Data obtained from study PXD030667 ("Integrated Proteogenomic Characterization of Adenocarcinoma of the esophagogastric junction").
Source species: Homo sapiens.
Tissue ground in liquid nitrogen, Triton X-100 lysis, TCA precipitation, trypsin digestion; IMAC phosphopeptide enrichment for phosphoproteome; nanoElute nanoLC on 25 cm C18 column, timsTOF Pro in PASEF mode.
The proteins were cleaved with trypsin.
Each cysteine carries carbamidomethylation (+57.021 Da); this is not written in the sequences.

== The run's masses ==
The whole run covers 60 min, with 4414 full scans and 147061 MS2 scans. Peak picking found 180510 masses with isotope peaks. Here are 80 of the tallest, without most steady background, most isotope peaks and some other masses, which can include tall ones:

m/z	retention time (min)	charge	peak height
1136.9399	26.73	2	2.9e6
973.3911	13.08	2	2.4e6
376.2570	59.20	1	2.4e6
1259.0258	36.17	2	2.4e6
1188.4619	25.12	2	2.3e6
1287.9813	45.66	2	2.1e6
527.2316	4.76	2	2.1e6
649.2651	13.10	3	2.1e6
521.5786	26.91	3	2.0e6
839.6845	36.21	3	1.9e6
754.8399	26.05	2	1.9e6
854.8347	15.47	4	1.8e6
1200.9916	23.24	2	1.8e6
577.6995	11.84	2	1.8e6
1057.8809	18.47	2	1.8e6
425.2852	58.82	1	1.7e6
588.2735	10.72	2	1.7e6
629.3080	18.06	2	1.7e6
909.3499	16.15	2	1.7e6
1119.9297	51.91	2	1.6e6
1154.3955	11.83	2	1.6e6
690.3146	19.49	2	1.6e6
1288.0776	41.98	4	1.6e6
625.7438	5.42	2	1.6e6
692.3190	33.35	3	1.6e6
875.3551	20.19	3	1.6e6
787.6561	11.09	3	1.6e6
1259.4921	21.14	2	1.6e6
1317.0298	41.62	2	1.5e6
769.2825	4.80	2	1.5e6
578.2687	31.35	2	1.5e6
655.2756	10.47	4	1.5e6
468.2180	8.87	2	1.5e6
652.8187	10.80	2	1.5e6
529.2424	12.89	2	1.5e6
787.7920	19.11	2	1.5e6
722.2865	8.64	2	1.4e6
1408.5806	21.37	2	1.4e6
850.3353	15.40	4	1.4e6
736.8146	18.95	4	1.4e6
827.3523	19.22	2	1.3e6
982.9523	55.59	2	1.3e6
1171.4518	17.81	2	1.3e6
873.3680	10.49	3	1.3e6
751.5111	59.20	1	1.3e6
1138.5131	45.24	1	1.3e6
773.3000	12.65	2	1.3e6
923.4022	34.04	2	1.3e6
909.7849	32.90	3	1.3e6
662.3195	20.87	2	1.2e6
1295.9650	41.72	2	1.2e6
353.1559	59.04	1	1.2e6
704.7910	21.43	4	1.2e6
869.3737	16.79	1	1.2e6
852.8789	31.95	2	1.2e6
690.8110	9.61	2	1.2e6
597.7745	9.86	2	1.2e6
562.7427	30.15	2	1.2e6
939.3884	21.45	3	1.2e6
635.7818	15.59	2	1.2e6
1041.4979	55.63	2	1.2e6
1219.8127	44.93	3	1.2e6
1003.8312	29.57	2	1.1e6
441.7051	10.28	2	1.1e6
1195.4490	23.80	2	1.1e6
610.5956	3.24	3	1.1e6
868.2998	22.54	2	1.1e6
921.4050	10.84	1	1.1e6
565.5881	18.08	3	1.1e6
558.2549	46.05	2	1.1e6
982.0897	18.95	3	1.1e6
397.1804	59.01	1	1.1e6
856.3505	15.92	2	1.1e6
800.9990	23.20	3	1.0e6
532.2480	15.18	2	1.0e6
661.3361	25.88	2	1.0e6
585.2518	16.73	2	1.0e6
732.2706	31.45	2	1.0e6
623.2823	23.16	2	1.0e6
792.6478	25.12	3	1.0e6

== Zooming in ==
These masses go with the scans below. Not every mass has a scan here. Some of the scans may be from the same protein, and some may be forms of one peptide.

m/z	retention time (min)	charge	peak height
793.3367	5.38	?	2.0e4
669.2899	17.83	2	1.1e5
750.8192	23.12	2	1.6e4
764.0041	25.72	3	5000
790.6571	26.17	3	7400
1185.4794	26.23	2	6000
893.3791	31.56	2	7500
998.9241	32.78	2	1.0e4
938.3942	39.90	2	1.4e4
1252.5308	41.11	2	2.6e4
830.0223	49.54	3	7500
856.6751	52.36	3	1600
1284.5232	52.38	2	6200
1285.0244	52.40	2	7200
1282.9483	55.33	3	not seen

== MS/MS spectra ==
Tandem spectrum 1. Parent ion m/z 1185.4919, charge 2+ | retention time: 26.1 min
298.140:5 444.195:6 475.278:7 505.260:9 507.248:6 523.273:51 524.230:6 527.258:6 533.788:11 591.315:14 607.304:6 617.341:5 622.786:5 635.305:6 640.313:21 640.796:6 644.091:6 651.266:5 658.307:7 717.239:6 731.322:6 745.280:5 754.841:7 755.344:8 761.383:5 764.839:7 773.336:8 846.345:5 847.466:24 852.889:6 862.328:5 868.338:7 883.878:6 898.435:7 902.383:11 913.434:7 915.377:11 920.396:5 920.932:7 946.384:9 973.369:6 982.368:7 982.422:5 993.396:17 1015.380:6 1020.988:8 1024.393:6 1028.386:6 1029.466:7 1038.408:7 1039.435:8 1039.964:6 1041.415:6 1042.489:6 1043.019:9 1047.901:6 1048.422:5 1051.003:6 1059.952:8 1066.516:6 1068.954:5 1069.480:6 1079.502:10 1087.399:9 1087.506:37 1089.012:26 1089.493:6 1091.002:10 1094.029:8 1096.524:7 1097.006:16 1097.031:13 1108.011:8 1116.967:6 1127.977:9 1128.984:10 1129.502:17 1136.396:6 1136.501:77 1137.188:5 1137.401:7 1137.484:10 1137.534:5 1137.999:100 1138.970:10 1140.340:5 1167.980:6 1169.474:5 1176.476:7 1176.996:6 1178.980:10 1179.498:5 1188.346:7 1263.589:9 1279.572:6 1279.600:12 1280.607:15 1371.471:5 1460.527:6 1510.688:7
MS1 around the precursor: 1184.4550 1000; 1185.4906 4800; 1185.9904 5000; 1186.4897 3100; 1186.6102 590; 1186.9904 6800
Labelled peaks: 523.273 (y4+), 847.466 (y7+ +PAR), 1279.600 (y11+), 640.313 (y11++), 868.338 (y14++ +ECS(+79.97)), 946.384 (y16++ +GV), 635.305 (b6+), 505.260 (y4-H2O+), 591.315 (y11-H3PO4++), 754.841 (y13-H3PO4++), 1038.408 (y18-H2O++), 993.396 (b9-H3PO4+), 607.304 (a6+), 1136.501 (precursor-H3PO4++), 1176.476 (precursor-H2O++), 1176.996 (precursor-NH3++), 755.344 (y13-H3PO4++ isotope), 1280.607 (y11+ isotope)
Assignment: YISDGVECS(+79.97)PPAS(+79.97)PARPNHR (90%)
Source protein: MARVEL domain-containing protein 2 (MARVELD2, Q8N4S9)

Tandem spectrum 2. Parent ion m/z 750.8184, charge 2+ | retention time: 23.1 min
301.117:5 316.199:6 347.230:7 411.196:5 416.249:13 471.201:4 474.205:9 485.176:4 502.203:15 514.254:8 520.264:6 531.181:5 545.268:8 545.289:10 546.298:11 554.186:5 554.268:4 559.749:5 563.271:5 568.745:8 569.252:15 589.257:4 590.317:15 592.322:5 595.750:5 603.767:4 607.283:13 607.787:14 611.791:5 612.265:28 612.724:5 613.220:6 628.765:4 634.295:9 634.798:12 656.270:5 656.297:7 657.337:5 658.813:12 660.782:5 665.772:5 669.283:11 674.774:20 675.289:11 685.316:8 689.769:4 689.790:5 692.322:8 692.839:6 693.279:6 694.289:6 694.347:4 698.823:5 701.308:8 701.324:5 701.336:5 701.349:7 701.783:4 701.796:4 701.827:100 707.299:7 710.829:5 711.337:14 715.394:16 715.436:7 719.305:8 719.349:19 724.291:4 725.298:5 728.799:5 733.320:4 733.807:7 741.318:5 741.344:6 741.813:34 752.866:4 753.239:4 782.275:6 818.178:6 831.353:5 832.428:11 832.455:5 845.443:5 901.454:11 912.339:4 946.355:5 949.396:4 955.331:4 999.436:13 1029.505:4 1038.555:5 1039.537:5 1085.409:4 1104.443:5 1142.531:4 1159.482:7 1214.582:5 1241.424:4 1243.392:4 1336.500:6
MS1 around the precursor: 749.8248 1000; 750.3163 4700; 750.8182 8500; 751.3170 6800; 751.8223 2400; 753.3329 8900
Labelled peaks: 347.230 (y3+ +SIK), 590.317 (y5+ +NE), 719.349 (y6+ +E), 832.428 (y7+ +L), 999.436 (y8+ +S(+79.97)), 568.745 (y9++ +H), 612.265 (y10++ +S), 669.283 (y11++ +N), 502.203 (b4+), 782.275 (b6+ +S(+79.97)L), 1241.424 (b10+), 701.349 (y6-H2O+), 901.454 (y8-H3PO4+), 559.749 (y9-H2O++), 563.271 (y10-H3PO4++), 603.767 (y10-NH3++), 660.782 (y11-NH3++), 485.176 (b4-NH3+), 612.724 (b10-NH3++), 1336.500 (b11-H2O+), 628.765 (b11-H3PO4++), 474.205 (a4+), 701.827 (precursor-H3PO4++), 741.813 (precursor-H2O++), 613.220 (b10-NH3++ isotope)
Assignment: YNSHS(+79.97)LENESIK (98%)
Source protein: Myotubularin (MTM1, Q13496)

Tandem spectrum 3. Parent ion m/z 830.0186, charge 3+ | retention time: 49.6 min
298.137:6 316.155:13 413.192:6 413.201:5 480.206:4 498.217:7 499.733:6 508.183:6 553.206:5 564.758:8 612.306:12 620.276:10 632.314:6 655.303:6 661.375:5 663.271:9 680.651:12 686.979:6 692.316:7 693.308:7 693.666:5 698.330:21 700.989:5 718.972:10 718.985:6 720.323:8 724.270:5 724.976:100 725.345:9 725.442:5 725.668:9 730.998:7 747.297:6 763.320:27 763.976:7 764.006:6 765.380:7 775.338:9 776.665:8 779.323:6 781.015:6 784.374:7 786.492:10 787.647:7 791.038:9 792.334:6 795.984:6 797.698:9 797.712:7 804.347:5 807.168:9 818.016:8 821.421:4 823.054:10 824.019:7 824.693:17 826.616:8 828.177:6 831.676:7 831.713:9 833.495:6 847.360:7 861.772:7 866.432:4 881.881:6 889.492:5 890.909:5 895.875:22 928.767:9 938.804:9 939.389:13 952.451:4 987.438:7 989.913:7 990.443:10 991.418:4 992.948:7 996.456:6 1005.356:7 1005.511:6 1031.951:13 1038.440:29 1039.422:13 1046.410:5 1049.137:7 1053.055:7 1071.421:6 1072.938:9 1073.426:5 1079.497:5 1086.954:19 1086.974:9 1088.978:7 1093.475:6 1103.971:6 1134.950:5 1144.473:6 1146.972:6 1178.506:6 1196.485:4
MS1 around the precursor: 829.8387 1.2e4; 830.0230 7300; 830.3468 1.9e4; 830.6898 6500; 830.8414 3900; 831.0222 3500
Labelled peaks: 996.456 (y8+), 720.323 (y12++), 847.360 (y14++ +SS(+79.97)), 895.875 (y15++ +P), 939.389 (y16++ +S), 989.913 (y17++ +T), 1038.440 (y18++ +P), 1086.974 (y19++ +P), 724.976 (y19+++), 1144.473 (y20++ +D), 763.320 (y20+++), 792.334 (y21+++ +S), 316.155 (b3+ +LSD), 413.201 (b4+ +P), 698.330 (b7+ +PTS), 1093.475 (b20++), 298.137 (b3-H2O+), 824.019 (precursor-H2O+++)
Assignment: LSDPPTSPSS(+79.97)PSQMMPHVQTHF (65%) / LSDPPTSPS(+79.97)SPSQMMPHVQTHF (15%) / LSDPPTSPSSPS(+79.97)QMMPHVQTHF (10%)
Source protein: Myotubularin (MTM1, Q13496)

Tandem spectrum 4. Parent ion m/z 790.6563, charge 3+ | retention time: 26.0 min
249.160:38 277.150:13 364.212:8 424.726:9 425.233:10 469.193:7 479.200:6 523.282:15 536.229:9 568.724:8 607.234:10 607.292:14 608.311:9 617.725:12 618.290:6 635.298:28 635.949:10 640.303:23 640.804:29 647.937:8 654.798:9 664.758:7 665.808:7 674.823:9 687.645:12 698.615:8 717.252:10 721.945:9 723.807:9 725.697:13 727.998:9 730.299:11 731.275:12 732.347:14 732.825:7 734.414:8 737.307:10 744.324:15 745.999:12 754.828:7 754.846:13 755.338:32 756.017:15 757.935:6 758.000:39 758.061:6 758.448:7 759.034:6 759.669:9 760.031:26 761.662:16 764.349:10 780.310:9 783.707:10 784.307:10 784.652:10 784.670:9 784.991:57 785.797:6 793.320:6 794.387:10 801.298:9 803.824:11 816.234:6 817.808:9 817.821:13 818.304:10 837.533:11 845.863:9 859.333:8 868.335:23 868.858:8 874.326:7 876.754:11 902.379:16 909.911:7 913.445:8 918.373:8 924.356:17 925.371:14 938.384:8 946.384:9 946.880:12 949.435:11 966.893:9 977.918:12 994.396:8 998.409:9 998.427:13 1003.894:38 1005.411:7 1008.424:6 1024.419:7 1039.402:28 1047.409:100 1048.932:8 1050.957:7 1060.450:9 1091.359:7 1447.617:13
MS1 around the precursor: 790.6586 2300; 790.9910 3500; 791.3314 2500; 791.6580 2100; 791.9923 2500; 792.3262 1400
The same neutral mass as scan 1, at another charge and at about the same time. The peaks in common include scan 1's b6+, y4+, y11++, y14++ and y16++.
Labelled peaks: 523.282 (y4+), 640.303 (y11++), 723.807 (y12++ +S(+79.97)), 803.824 (y13++ +C), 868.335 (y14++ +E), 946.384 (y16++ +GV), 1003.894 (y17++ +D), 1047.409 (y18++ +S), 277.150 (b2+ +YI), 536.229 (b5+ +SDG), 635.298 (b6+ +V), 764.349 (b7+ +E), 1091.359 (b9+ +CS(+79.97)), 924.356 (b16++), 674.823 (y12-H3PO4++), 754.828 (y13-H3PO4++), 859.333 (y14-H2O++), 998.427 (y18-H3PO4++), 249.160 (a2+), 758.000 (precursor-H3PO4+++), 784.652 (precursor-H2O+++), 784.991 (precursor-NH3+++), 640.804 (y11++ isotope), 946.880 (y16++ isotope)
Assignment: YISDGVECS(+79.97)PPAS(+79.97)PARPNHR (90%)
Source protein: MARVEL domain-containing protein 2 (MARVELD2, Q8N4S9)

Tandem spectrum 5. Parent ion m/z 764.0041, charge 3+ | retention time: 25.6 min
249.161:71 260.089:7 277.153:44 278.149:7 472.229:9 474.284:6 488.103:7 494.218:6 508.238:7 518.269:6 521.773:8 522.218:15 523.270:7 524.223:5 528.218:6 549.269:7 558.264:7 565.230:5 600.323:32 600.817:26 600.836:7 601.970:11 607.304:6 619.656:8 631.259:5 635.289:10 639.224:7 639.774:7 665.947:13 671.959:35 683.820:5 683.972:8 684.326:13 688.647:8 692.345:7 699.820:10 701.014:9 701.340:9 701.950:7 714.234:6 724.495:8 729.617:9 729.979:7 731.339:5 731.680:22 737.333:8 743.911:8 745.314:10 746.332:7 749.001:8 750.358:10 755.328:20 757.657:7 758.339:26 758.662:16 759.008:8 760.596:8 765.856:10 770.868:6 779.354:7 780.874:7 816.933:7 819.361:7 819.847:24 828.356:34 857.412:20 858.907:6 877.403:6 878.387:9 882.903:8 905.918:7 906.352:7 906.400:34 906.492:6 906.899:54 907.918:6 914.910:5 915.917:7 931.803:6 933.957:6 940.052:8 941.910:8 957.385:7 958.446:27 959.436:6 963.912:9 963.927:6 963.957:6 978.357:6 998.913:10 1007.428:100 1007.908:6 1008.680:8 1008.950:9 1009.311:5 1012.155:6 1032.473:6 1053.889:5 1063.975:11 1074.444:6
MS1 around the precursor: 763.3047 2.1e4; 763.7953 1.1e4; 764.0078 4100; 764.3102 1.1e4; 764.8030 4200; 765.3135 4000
Against scan 4, the neutral mass is about 79.96 Da lighter. Shared peaks include that scan's b2+ and y4+. Shifted by that mass, divided by the ion's charge: scan 4's y11++ to 600.323, y12++ to 683.820, y14++ to 828.356, y16++ to 906.400, y17++ to 963.912.
Labelled peaks: 523.270 (y4+), 600.323 (y11++), 683.820 (y12++ +S(+79.97)), 828.356 (y14++ +EC), 906.400 (y16++ +GV), 963.912 (y17++ +D), 1007.428 (y18++ +S), 671.959 (y18+++), 1063.975 (y19++ +I), 277.153 (b2+ +YI), 755.328 (y13-NH3++), 819.847 (y14-NH3++), 857.412 (y16-H3PO4++), 958.446 (y18-H3PO4++), 998.913 (y18-NH3++), 746.332 (b7-H2O+), 249.161 (a2+), 731.339 (precursor-H3PO4+++), 906.899 (y16++ isotope)
Assignment: YISDGVECS(+79.97)PPASPARPNHR (85%) / something unlisted (15%)
Source protein: MARVEL domain-containing protein 2 (MARVELD2, Q8N4S9)

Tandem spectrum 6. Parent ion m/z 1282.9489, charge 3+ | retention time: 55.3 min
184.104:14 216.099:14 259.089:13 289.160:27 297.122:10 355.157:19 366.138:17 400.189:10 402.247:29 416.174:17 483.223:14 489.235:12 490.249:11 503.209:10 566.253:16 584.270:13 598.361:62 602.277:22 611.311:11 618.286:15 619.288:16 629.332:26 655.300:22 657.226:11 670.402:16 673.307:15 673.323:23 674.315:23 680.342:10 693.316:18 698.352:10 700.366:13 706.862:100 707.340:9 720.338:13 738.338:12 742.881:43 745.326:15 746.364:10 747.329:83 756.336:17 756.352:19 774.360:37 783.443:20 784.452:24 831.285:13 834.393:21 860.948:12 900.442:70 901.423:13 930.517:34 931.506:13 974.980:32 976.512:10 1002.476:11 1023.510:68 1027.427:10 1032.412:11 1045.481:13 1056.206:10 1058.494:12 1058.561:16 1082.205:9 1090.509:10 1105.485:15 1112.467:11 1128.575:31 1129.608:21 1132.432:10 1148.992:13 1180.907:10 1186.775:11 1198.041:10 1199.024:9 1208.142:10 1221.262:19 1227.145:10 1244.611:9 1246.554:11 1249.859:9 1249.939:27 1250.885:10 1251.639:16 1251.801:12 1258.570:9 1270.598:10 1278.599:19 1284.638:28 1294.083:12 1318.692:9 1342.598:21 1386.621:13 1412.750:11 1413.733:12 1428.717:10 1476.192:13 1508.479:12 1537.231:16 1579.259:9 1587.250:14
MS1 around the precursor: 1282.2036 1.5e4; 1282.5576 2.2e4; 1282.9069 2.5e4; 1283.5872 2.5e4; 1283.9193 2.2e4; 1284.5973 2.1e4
Labelled peaks: 1045.481 (y10+), 693.316 (y14++), 974.980 (y20++), 1023.510 (y21++ +P), 1128.575 (y23++ +PL), 1318.692 (y27++), 1587.250 (y32++), 416.174 (b5+), 503.209 (b6+ +S), 602.277 (b7+ +V), 673.323 (b8+ +A), 774.360 (b9+ +T), 1090.509 (b23++), 584.270 (b7-H2O+), 655.300 (b8-H2O+), 756.352 (b9-H2O+), 1112.467 (b13-H3PO4+), 216.099 (a3+), 746.364 (a9+), 1249.939 (precursor-H3PO4+++)
Assignment: EGGTASVATGPDS(+79.97)PSPVPLPPGKPALPGADGTPFGCPPGR as its M+1 isotope (65%) / EGGTASVATGPDSPS(+79.97)PVPLPPGKPALPGADGTPFGCPPGR as its M+1 isotope (25%)
Source protein: Sterile alpha motif domain-containing protein 1 (SAMD1, Q6SPF0)

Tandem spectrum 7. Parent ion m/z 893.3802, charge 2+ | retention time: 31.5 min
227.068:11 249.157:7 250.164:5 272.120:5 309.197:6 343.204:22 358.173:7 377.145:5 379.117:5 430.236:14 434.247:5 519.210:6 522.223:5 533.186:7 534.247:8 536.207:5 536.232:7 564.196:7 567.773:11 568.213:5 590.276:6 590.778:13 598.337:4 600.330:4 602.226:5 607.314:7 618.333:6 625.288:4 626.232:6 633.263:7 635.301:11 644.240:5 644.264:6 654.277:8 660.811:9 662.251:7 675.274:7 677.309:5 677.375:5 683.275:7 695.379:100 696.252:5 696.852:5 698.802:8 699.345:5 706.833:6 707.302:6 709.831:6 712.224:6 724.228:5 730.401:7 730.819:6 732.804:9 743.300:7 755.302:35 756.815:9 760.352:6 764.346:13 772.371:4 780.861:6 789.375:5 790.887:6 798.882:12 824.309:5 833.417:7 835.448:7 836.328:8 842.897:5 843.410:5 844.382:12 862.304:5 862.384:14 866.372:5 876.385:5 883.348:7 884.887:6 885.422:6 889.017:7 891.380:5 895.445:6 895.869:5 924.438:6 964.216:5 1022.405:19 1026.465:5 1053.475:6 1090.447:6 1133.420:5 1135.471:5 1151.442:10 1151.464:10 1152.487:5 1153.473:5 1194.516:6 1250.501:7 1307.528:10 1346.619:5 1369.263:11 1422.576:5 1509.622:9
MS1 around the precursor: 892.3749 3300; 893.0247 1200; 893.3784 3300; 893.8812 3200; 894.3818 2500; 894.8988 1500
Against scan 4, this peptide measures about 584.20 Da lighter. Shared peaks include that scan's b5+, b6+ and b7+. Moved by the same mass, divided by the ion's charge: scan 4's y16++ to 654.277 (y12++ here), y18++ to 755.302 (y14++ here).
Labelled peaks: 343.204 (y3+ +PAR), 430.236 (y4+ +S), 598.337 (y6+ +PA), 695.379 (y7+ +P), 862.384 (y8+ +S(+79.97)), 1022.405 (y9+ +C), 1151.464 (y10+ +E), 1250.501 (y11+ +V), 1307.528 (y12+ +G), 654.277 (y12++), 1422.576 (y13+ +D), 1509.622 (y14+ +S), 755.302 (y14++), 536.232 (b5+), 635.301 (b6+ +V), 764.346 (b7+ +E), 677.375 (y7-H2O+), 924.438 (y9-H3PO4+), 1053.475 (y10-H3PO4+), 1090.447 (b10-H3PO4+), 249.157 (a2+), 844.382 (precursor-H3PO4++)
Assignment: YISDGVECS(+79.97)PPASPAR (99%)
Source protein: MARVEL domain-containing protein 2 (MARVELD2, Q8N4S9)

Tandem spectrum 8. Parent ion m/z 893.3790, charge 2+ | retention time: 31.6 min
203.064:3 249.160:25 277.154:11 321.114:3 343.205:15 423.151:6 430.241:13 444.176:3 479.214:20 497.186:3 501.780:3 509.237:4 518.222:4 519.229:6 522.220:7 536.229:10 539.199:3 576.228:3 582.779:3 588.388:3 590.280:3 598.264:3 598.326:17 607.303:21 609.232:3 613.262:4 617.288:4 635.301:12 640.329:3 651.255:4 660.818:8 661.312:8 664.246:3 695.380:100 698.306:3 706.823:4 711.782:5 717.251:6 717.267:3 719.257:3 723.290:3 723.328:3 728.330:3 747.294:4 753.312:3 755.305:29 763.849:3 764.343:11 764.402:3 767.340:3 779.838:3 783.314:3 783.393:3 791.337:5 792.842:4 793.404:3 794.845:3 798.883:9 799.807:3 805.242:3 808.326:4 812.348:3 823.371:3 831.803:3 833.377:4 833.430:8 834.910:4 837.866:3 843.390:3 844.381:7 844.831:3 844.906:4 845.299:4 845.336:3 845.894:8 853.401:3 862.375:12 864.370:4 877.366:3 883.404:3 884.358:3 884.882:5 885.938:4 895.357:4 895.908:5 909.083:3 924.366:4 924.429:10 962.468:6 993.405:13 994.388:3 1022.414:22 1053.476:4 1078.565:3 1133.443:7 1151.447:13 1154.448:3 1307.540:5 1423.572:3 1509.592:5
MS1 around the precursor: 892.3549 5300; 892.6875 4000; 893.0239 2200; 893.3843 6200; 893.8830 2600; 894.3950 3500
Same precursor as scan 7 and at about the same time. Shared peaks include that scan's y6+, y7+, y8+, y9+, y10+, y12+, y14+ and y14++.
Labelled peaks: 343.205 (y3+ +PAR), 430.241 (y4+ +S), 598.326 (y6+ +PA), 695.380 (y7+ +P), 862.375 (y8+ +S(+79.97)), 1022.414 (y9+ +C), 1151.447 (y10+ +E), 576.228 (y10++), 1307.540 (y12+ +GV), 711.782 (y13++ +D), 1509.592 (y14+ +S), 755.305 (y14++), 277.154 (b2+ +YI), 479.214 (b4+ +SD), 536.229 (b5+ +G), 635.301 (b6+ +V), 764.343 (b7+ +E), 924.366 (b8+ +C), 764.402 (y8-H3PO4+), 924.429 (y9-H3PO4+), 1053.476 (y10-H3PO4+), 1133.443 (y10-H2O+), 518.222 (b5-H2O+), 617.288 (b6-H2O+), 993.405 (b9-H3PO4+), 249.160 (a2+), 607.303 (a6+), 844.381 (precursor-H3PO4++), 884.358 (precursor-H2O++), 203.064 (SD internal)
Assignment: YISDGVECS(+79.97)PPASPAR (99%)
Source protein: MARVEL domain-containing protein 2 (MARVELD2, Q8N4S9)

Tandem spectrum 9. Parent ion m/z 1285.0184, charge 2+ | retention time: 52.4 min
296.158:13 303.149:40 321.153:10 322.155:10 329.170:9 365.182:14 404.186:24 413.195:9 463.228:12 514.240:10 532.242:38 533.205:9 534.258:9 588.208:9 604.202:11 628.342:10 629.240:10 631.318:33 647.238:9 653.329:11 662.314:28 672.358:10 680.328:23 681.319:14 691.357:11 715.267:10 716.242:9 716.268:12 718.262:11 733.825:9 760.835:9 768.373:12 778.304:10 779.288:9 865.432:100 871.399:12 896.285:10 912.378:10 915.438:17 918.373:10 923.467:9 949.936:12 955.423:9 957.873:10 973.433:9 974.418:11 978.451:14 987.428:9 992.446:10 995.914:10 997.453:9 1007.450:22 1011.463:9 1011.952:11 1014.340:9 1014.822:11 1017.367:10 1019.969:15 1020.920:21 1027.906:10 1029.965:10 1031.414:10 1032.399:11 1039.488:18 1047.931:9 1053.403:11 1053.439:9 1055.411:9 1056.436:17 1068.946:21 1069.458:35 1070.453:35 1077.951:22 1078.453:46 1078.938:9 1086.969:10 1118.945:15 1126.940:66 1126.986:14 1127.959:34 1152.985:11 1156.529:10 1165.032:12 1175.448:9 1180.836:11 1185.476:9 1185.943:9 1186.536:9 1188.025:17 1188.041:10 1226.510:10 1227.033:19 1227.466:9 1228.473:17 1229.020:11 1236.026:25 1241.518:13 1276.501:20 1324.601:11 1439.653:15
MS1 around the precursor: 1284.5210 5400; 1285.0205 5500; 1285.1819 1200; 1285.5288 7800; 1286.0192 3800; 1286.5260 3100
Labelled peaks: 303.149 (y2+ +HF), 404.186 (y3+ +T), 532.242 (y4+ +Q), 631.318 (y5+ +V), 768.373 (y6+ +H), 865.432 (y7+ +P), 1439.653 (y12+), 1126.940 (y19++), 413.195 (b4+), 778.304 (b7+ +PTS(+79.97)), 514.240 (y4-H2O+), 978.451 (y8-H2O+), 1324.601 (y11-H2O+), 1077.951 (y19-H3PO4++), 1175.448 (y20-H2O++), 680.328 (b7-H3PO4+), 1031.414 (b10-H3PO4+), 1152.985 (b21-H3PO4++), 296.158 (PPT internal), 647.238 (PPTS(+79.97)PS internal), 1078.453 (y19-H3PO4++ isotope)
Assignment: LSDPPTS(+79.97)PSS(+79.97)PSQMMPHVQTHF as its M+1 isotope (60%) / LSDPPTS(+79.97)PS(+79.97)SPSQMMPHVQTHF as its M+1 isotope (15%) / LSDPPTSPS(+79.97)S(+79.97)PSQMMPHVQTHF as its M+1 isotope (10%) / LSDPPT(+79.97)SPSS(+79.97)PSQMMPHVQTHF as its M+1 isotope (5%)
Source protein: Myotubularin (MTM1, Q13496)

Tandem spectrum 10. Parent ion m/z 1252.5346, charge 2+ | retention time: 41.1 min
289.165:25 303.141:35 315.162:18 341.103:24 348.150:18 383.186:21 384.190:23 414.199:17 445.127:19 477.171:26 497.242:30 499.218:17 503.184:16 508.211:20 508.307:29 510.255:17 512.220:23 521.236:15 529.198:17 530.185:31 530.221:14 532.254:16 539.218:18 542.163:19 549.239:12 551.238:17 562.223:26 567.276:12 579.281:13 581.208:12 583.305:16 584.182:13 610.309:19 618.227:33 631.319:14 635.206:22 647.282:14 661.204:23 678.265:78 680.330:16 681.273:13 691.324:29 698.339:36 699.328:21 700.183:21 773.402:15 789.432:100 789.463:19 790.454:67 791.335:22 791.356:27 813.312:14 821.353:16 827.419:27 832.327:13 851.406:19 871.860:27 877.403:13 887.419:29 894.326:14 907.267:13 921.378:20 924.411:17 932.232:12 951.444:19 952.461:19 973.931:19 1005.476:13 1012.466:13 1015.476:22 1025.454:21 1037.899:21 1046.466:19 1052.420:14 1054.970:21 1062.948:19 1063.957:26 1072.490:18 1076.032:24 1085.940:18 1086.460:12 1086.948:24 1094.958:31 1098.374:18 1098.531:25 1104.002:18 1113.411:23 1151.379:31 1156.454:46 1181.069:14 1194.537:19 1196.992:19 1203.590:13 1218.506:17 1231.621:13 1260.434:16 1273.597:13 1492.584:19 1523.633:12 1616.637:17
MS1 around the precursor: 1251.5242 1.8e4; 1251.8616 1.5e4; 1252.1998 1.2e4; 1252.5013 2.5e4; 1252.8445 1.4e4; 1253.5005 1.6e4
Labelled peaks: 303.141 (y2+ +HF), 532.254 (y4+ +QT), 631.319 (y5+ +V), 1012.466 (y8+ +M(+15.99)PH), 1094.958 (y19++), 510.255 (b5+), 698.339 (b7+ +TS), 1492.584 (b14+), 1085.940 (y19-H2O++), 1086.460 (y19-NH3++), 680.330 (b7-H2O+), 951.444 (b10-H3PO4+)
Assignment: LSDPPTSPSS(+79.97)PSQMM(+15.99)PHVQTHF (40%) / LSDPPTSPSSPS(+79.97)QMM(+15.99)PHVQTHF (25%) / LSDPPTSPS(+79.97)SPSQMM(+15.99)PHVQTHF (10%) / LSDPPTS(+79.97)PSSPSQMM(+15.99)PHVQTHF (5%) / something unlisted (20%)
Source protein: Myotubularin (MTM1, Q13496)

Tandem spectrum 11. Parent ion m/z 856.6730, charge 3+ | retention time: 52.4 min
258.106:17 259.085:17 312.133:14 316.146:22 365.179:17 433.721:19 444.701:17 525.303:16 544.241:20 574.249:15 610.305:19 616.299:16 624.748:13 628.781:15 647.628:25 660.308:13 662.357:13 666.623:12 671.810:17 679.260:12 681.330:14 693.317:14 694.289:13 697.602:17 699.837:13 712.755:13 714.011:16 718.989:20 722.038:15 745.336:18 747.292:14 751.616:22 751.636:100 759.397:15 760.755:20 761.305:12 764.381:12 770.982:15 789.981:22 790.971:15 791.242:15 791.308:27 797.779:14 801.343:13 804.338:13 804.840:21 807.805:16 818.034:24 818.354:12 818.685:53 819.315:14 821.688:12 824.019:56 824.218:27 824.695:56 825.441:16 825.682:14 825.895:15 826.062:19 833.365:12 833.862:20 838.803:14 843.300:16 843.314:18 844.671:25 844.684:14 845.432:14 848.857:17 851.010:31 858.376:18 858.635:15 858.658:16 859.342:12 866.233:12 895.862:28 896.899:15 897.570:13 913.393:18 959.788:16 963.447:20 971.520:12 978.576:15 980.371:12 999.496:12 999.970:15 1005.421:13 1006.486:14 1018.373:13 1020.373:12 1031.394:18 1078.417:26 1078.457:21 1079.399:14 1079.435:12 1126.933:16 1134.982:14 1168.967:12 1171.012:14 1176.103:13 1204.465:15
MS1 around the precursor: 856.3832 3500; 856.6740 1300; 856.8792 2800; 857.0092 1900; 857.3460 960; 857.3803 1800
Labelled peaks: 895.862 (y15++), 1078.417 (y18++ +PTS(+79.97)), 1126.933 (y19++ +P), 316.146 (b3+ +LSD), 1031.394 (b10-H3PO4+), 824.019 (precursor-H3PO4+++)
Assignment: LSDPPTS(+79.97)PSS(+79.97)PSQMMPHVQTHF (30%) / LSDPPTS(+79.97)PS(+79.97)SPSQMMPHVQTHF (10%) / LSDPPTS(+79.97)PSSPS(+79.97)QMMPHVQTHF (5%) / something unlisted (55%)
Source protein: Myotubularin (MTM1, Q13496), if the peptide is right

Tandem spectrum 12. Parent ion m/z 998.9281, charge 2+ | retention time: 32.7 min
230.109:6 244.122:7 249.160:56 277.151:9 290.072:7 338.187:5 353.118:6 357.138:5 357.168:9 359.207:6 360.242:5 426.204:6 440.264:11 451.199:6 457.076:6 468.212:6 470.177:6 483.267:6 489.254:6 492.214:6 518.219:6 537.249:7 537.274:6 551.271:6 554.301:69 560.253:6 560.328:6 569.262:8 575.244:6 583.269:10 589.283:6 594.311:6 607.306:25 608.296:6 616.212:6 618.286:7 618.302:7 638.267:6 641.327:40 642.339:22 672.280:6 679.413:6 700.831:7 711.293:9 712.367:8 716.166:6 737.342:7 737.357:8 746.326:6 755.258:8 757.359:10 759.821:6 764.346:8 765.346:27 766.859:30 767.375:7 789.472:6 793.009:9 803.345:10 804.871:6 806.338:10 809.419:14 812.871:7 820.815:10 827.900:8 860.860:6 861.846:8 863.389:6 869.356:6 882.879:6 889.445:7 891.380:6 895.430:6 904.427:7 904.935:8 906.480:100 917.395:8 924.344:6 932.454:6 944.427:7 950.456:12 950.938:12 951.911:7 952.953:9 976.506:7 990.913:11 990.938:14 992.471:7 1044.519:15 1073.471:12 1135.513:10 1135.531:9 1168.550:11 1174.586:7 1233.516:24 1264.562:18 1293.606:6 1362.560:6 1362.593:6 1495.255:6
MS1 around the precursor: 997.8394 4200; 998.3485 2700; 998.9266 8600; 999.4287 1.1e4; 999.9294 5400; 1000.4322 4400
Relative to scan 7, the neutral mass is about 211.10 Da heavier. Recurring here: that scan's b7+. Shifted by that mass: that scan's y3+ to 554.301 (y5+ here), y4+ to 641.327 (y6+ here), y6+ to 809.419 (y8+ here), y7+ to 906.480 (y9+ here), y8+ to 1073.471 (y10+ here).
Labelled peaks: 230.109 (y2+ +PN), 554.301 (y5+ +PAR), 641.327 (y6+ +S), 712.367 (y7+ +A), 809.419 (y8+ +P), 906.480 (y9+ +P), 1073.471 (y10+ +S(+79.97)), 537.249 (y10++), 1233.516 (y11+ +C), 1362.560 (y12+ +E), 759.821 (y14++ +GV), 860.860 (y16++ +SD), 917.395 (y17++ +I), 277.151 (b2+ +YI), 764.346 (b7+), 537.274 (y5-NH3+), 889.445 (y9-NH3+), 1135.531 (y11-H3PO4+), 1264.562 (y12-H3PO4+), 518.219 (b5-H2O+), 746.326 (b7-H2O+), 249.160 (a2+), 457.076 (ECS(+79.97) internal)
Assignment: YISDGVECS(+79.97)PPASPARPN (99%)
Source protein: MARVEL domain-containing protein 2 (MARVELD2, Q8N4S9)

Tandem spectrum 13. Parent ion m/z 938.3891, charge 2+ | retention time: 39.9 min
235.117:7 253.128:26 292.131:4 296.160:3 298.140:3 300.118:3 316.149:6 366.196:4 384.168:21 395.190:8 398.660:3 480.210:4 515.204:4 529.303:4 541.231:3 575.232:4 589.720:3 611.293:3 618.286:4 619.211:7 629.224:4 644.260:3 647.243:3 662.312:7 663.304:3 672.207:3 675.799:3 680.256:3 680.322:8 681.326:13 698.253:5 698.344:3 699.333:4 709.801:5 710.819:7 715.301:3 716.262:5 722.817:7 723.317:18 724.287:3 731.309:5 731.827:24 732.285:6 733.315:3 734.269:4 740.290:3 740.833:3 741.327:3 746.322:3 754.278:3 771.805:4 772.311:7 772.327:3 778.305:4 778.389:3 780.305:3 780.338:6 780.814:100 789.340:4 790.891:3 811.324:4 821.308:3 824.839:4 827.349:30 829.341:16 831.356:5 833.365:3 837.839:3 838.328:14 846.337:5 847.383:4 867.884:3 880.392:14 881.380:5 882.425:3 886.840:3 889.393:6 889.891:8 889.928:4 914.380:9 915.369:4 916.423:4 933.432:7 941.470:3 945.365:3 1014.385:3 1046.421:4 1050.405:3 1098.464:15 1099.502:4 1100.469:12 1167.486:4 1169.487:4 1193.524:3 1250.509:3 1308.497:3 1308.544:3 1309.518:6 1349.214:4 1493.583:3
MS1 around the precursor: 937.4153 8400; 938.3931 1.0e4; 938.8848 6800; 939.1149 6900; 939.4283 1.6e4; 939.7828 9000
Labelled peaks: 253.128 (y2+ +PH), 384.168 (y3+ +M), 515.204 (y4+ +M), 827.349 (y7+ +PSQ), 914.380 (y8+ +S), 1098.464 (y10+ +PS), 732.285 (y13++ +PTS(+79.97)), 780.814 (y14++ +P), 838.328 (y15++ +D), 316.149 (b3+ +LSD), 235.117 (y2-H2O+), 1167.486 (y11-H3PO4+), 731.827 (y14-H3PO4++), 771.805 (y14-H2O++), 789.340 (y15-H3PO4++), 298.140 (b3-H2O+), 395.190 (b4-H2O+), 680.322 (b7-H3PO4+), 889.393 (precursor-H3PO4++), 296.160 (PPT internal), 300.118 (SDP internal), 575.232 (PSQMM internal), 647.243 (PPTS(+79.97)PS internal), 772.311 (y14-H2O++ isotope), 889.891 (precursor-H3PO4++ isotope)
Assignment: LSDPPTS(+79.97)PSSPSQMMPH (98%)
Source protein: Myotubularin (MTM1, Q13496)

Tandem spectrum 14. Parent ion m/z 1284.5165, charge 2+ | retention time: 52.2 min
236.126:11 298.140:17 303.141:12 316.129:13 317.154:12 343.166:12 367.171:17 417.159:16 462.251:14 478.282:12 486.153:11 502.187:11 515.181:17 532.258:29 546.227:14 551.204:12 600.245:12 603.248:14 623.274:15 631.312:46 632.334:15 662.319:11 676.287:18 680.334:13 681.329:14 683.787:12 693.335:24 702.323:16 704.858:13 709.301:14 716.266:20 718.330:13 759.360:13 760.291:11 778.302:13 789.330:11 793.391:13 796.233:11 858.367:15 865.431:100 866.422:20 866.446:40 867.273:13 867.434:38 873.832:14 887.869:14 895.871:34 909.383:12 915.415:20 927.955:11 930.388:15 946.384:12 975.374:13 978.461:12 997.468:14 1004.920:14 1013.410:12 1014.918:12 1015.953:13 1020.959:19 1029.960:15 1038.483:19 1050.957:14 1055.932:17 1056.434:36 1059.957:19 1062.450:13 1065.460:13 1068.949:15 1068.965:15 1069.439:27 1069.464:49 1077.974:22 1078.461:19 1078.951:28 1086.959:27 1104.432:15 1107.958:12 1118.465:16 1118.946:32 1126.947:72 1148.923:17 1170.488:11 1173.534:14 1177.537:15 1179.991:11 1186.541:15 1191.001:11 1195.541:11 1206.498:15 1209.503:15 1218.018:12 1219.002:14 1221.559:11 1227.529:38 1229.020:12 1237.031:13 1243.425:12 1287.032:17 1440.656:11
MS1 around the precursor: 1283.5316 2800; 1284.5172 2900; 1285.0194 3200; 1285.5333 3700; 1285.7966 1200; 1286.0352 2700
Labelled peaks: 303.141 (y2+ +HF), 532.258 (y4+ +QT), 631.312 (y5+ +V), 865.431 (y7+ +PH), 895.871 (y15++), 1126.947 (y19++), 778.302 (b7+), 978.461 (y8-H2O+), 930.388 (y16-H3PO4++), 1077.974 (y19-H3PO4++), 298.140 (b3-H2O+), 680.334 (b7-H3PO4+), 760.291 (b7-H2O+), 367.171 (QTH internal)
Assignment: LSDPPTS(+79.97)PSSPS(+79.97)QMMPHVQTHF (40%) / LSDPPTS(+79.97)PSS(+79.97)PSQMMPHVQTHF (30%) / LSDPPTS(+79.97)PS(+79.97)SPSQMMPHVQTHF (15%) / something unlisted (15%)
Source protein: Myotubularin (MTM1, Q13496)

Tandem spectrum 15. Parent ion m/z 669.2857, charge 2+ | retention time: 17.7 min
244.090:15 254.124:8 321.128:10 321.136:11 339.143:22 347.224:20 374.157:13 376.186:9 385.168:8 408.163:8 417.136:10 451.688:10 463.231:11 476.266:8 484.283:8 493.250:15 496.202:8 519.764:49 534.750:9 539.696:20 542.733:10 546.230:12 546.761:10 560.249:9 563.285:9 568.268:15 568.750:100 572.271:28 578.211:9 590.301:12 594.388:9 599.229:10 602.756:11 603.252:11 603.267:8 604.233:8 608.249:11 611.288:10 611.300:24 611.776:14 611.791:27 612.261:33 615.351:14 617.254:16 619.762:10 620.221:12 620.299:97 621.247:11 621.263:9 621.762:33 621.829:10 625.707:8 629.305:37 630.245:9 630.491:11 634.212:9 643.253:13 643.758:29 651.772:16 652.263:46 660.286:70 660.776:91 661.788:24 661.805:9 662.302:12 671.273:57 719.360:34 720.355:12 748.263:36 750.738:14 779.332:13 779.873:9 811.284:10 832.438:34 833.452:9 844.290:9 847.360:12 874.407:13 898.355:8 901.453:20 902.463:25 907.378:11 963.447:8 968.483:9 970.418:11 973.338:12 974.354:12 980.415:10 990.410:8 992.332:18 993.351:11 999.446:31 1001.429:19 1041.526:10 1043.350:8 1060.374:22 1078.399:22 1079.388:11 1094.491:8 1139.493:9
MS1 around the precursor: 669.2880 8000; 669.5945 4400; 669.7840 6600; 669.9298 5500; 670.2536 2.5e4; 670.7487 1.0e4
Against scan 2, this peptide measures about 163.07 Da lighter. Recurring here: that scan's y3+, y6+, y7+, y8+, y9++ and y10++. Shifted by that mass: that scan's b4+ to 339.143 (b3+ here).
Labelled peaks: 347.224 (y3+ +SIK), 476.266 (y4+ +E), 719.360 (y6+ +EN), 832.438 (y7+ +L), 999.446 (y8+ +S(+79.97)), 568.750 (y9++ +H), 612.261 (y10++ +S), 339.143 (b3+ +NSH), 748.263 (b6+ +S(+79.97)LE), 1078.399 (b9+ +NES), 539.696 (b9++), 901.453 (y8-H3PO4+), 519.764 (y9-H3PO4++), 560.249 (y9-NH3++), 563.285 (y10-H3PO4++), 603.267 (y10-H2O++), 321.128 (b3-H2O+), 408.163 (b4-H3PO4+), 844.290 (b7-H2O+), 973.338 (b8-H2O+), 980.415 (b9-H3PO4+), 1060.374 (b9-H2O+), 620.299 (precursor-H3PO4++), 660.286 (precursor-H2O++), 660.776 (precursor-NH3++), 244.090 (EN internal)
Assignment: NSHS(+79.97)LENESIK (99%)
Source protein: Myotubularin (MTM1, Q13496)

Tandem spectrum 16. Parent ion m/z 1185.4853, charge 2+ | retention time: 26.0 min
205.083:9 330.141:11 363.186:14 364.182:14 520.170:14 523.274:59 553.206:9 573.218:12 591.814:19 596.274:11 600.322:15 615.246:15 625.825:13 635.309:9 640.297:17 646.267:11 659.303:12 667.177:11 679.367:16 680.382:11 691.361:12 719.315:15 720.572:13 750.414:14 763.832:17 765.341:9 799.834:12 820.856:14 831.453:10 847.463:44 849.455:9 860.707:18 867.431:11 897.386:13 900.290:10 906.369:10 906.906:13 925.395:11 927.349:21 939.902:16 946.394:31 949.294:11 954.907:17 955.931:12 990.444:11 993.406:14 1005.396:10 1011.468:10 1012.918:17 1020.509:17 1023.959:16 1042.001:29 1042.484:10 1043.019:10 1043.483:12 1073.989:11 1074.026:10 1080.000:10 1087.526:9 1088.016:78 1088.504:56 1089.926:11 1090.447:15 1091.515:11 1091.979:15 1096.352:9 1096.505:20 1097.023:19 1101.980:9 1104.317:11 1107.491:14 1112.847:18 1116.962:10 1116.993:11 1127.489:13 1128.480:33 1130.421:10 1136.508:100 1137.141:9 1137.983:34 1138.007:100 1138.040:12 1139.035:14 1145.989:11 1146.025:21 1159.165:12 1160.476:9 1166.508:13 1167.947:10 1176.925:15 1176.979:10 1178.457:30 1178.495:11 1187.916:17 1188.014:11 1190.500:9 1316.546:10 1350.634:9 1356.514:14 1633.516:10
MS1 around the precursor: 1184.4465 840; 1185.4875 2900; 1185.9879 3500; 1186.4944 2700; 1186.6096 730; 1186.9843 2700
Same neutral mass as scan 4, at another charge and at about the same time. Shared peaks include that scan's b6+, y4+, y11++ and y16++.
Labelled peaks: 523.274 (y4+), 679.367 (y5+ +R), 750.414 (y6+ +A), 847.463 (y7+ +P), 640.297 (y11++), 946.394 (y16++), 364.182 (b3+ +YIS), 635.309 (b6+ +DGV), 1356.514 (b12+), 897.386 (y16-H3PO4++), 954.907 (y17-H3PO4++), 906.369 (b8-H2O+), 993.406 (b9-H3PO4+), 1090.447 (b10-H3PO4+), 1089.926 (b19-NH3++), 1136.508 (precursor-H3PO4++), 1176.979 (precursor-NH3++)
Assignment: YISDGVECS(+79.97)PPAS(+79.97)PARPNHR (99%)
Source protein: MARVEL domain-containing protein 2 (MARVELD2, Q8N4S9)

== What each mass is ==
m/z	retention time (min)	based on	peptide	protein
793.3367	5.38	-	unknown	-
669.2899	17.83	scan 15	NSHS(+79.97)LENESIK	MTM1
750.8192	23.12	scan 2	YNSHS(+79.97)LENESIK	MTM1
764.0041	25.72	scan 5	YISDGVECS(+79.97)PPASPARPNHR	MARVELD2
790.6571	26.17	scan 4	YISDGVECS(+79.97)PPAS(+79.97)PARPNHR	MARVELD2
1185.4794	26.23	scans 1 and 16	YISDGVECS(+79.97)PPAS(+79.97)PARPNHR	MARVELD2
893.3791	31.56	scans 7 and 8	YISDGVECS(+79.97)PPASPAR	MARVELD2
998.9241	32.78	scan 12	YISDGVECS(+79.97)PPASPARPN	MARVELD2
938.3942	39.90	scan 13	LSDPPTS(+79.97)PSSPSQMMPH	MTM1
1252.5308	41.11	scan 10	LSDPPTSPSS(+79.97)PSQMM(+15.99)PHVQTHF (site uncertain)	MTM1
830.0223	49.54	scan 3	LSDPPTSPSS(+79.97)PSQMMPHVQTHF (site uncertain)	MTM1
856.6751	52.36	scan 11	LSDPPTS(+79.97)PSS(+79.97)PSQMMPHVQTHF (only a guess)	MTM1, if the peptide is right
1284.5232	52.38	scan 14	LSDPPTS(+79.97)PSSPS(+79.97)QMMPHVQTHF (site uncertain)	MTM1
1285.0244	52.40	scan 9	LSDPPTS(+79.97)PSS(+79.97)PSQMMPHVQTHF as its M+1 isotope (site uncertain)	MTM1
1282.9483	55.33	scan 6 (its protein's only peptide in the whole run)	EGGTASVATGPDS(+79.97)PSPVPLPPGKPALPGADGTPFGCPPGR as its M+1 isotope (site uncertain)	SAMD1 (rests on one peptide)

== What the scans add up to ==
- Scans 1, 4, 5, 7, 8, 12 and 16: 3 peptides of MARVEL domain-containing protein 2 (MARVELD2, Q8N4S9). These scans cover residues 108-127 of its 558 residues.
- Scans 2, 3, 9, 10, 13, 14 and 15: 4 peptides of Myotubularin (MTM1, Q13496). These scans cover residues 9-20 and 582-603 of its 603 residues. Scan 11 may belong here too.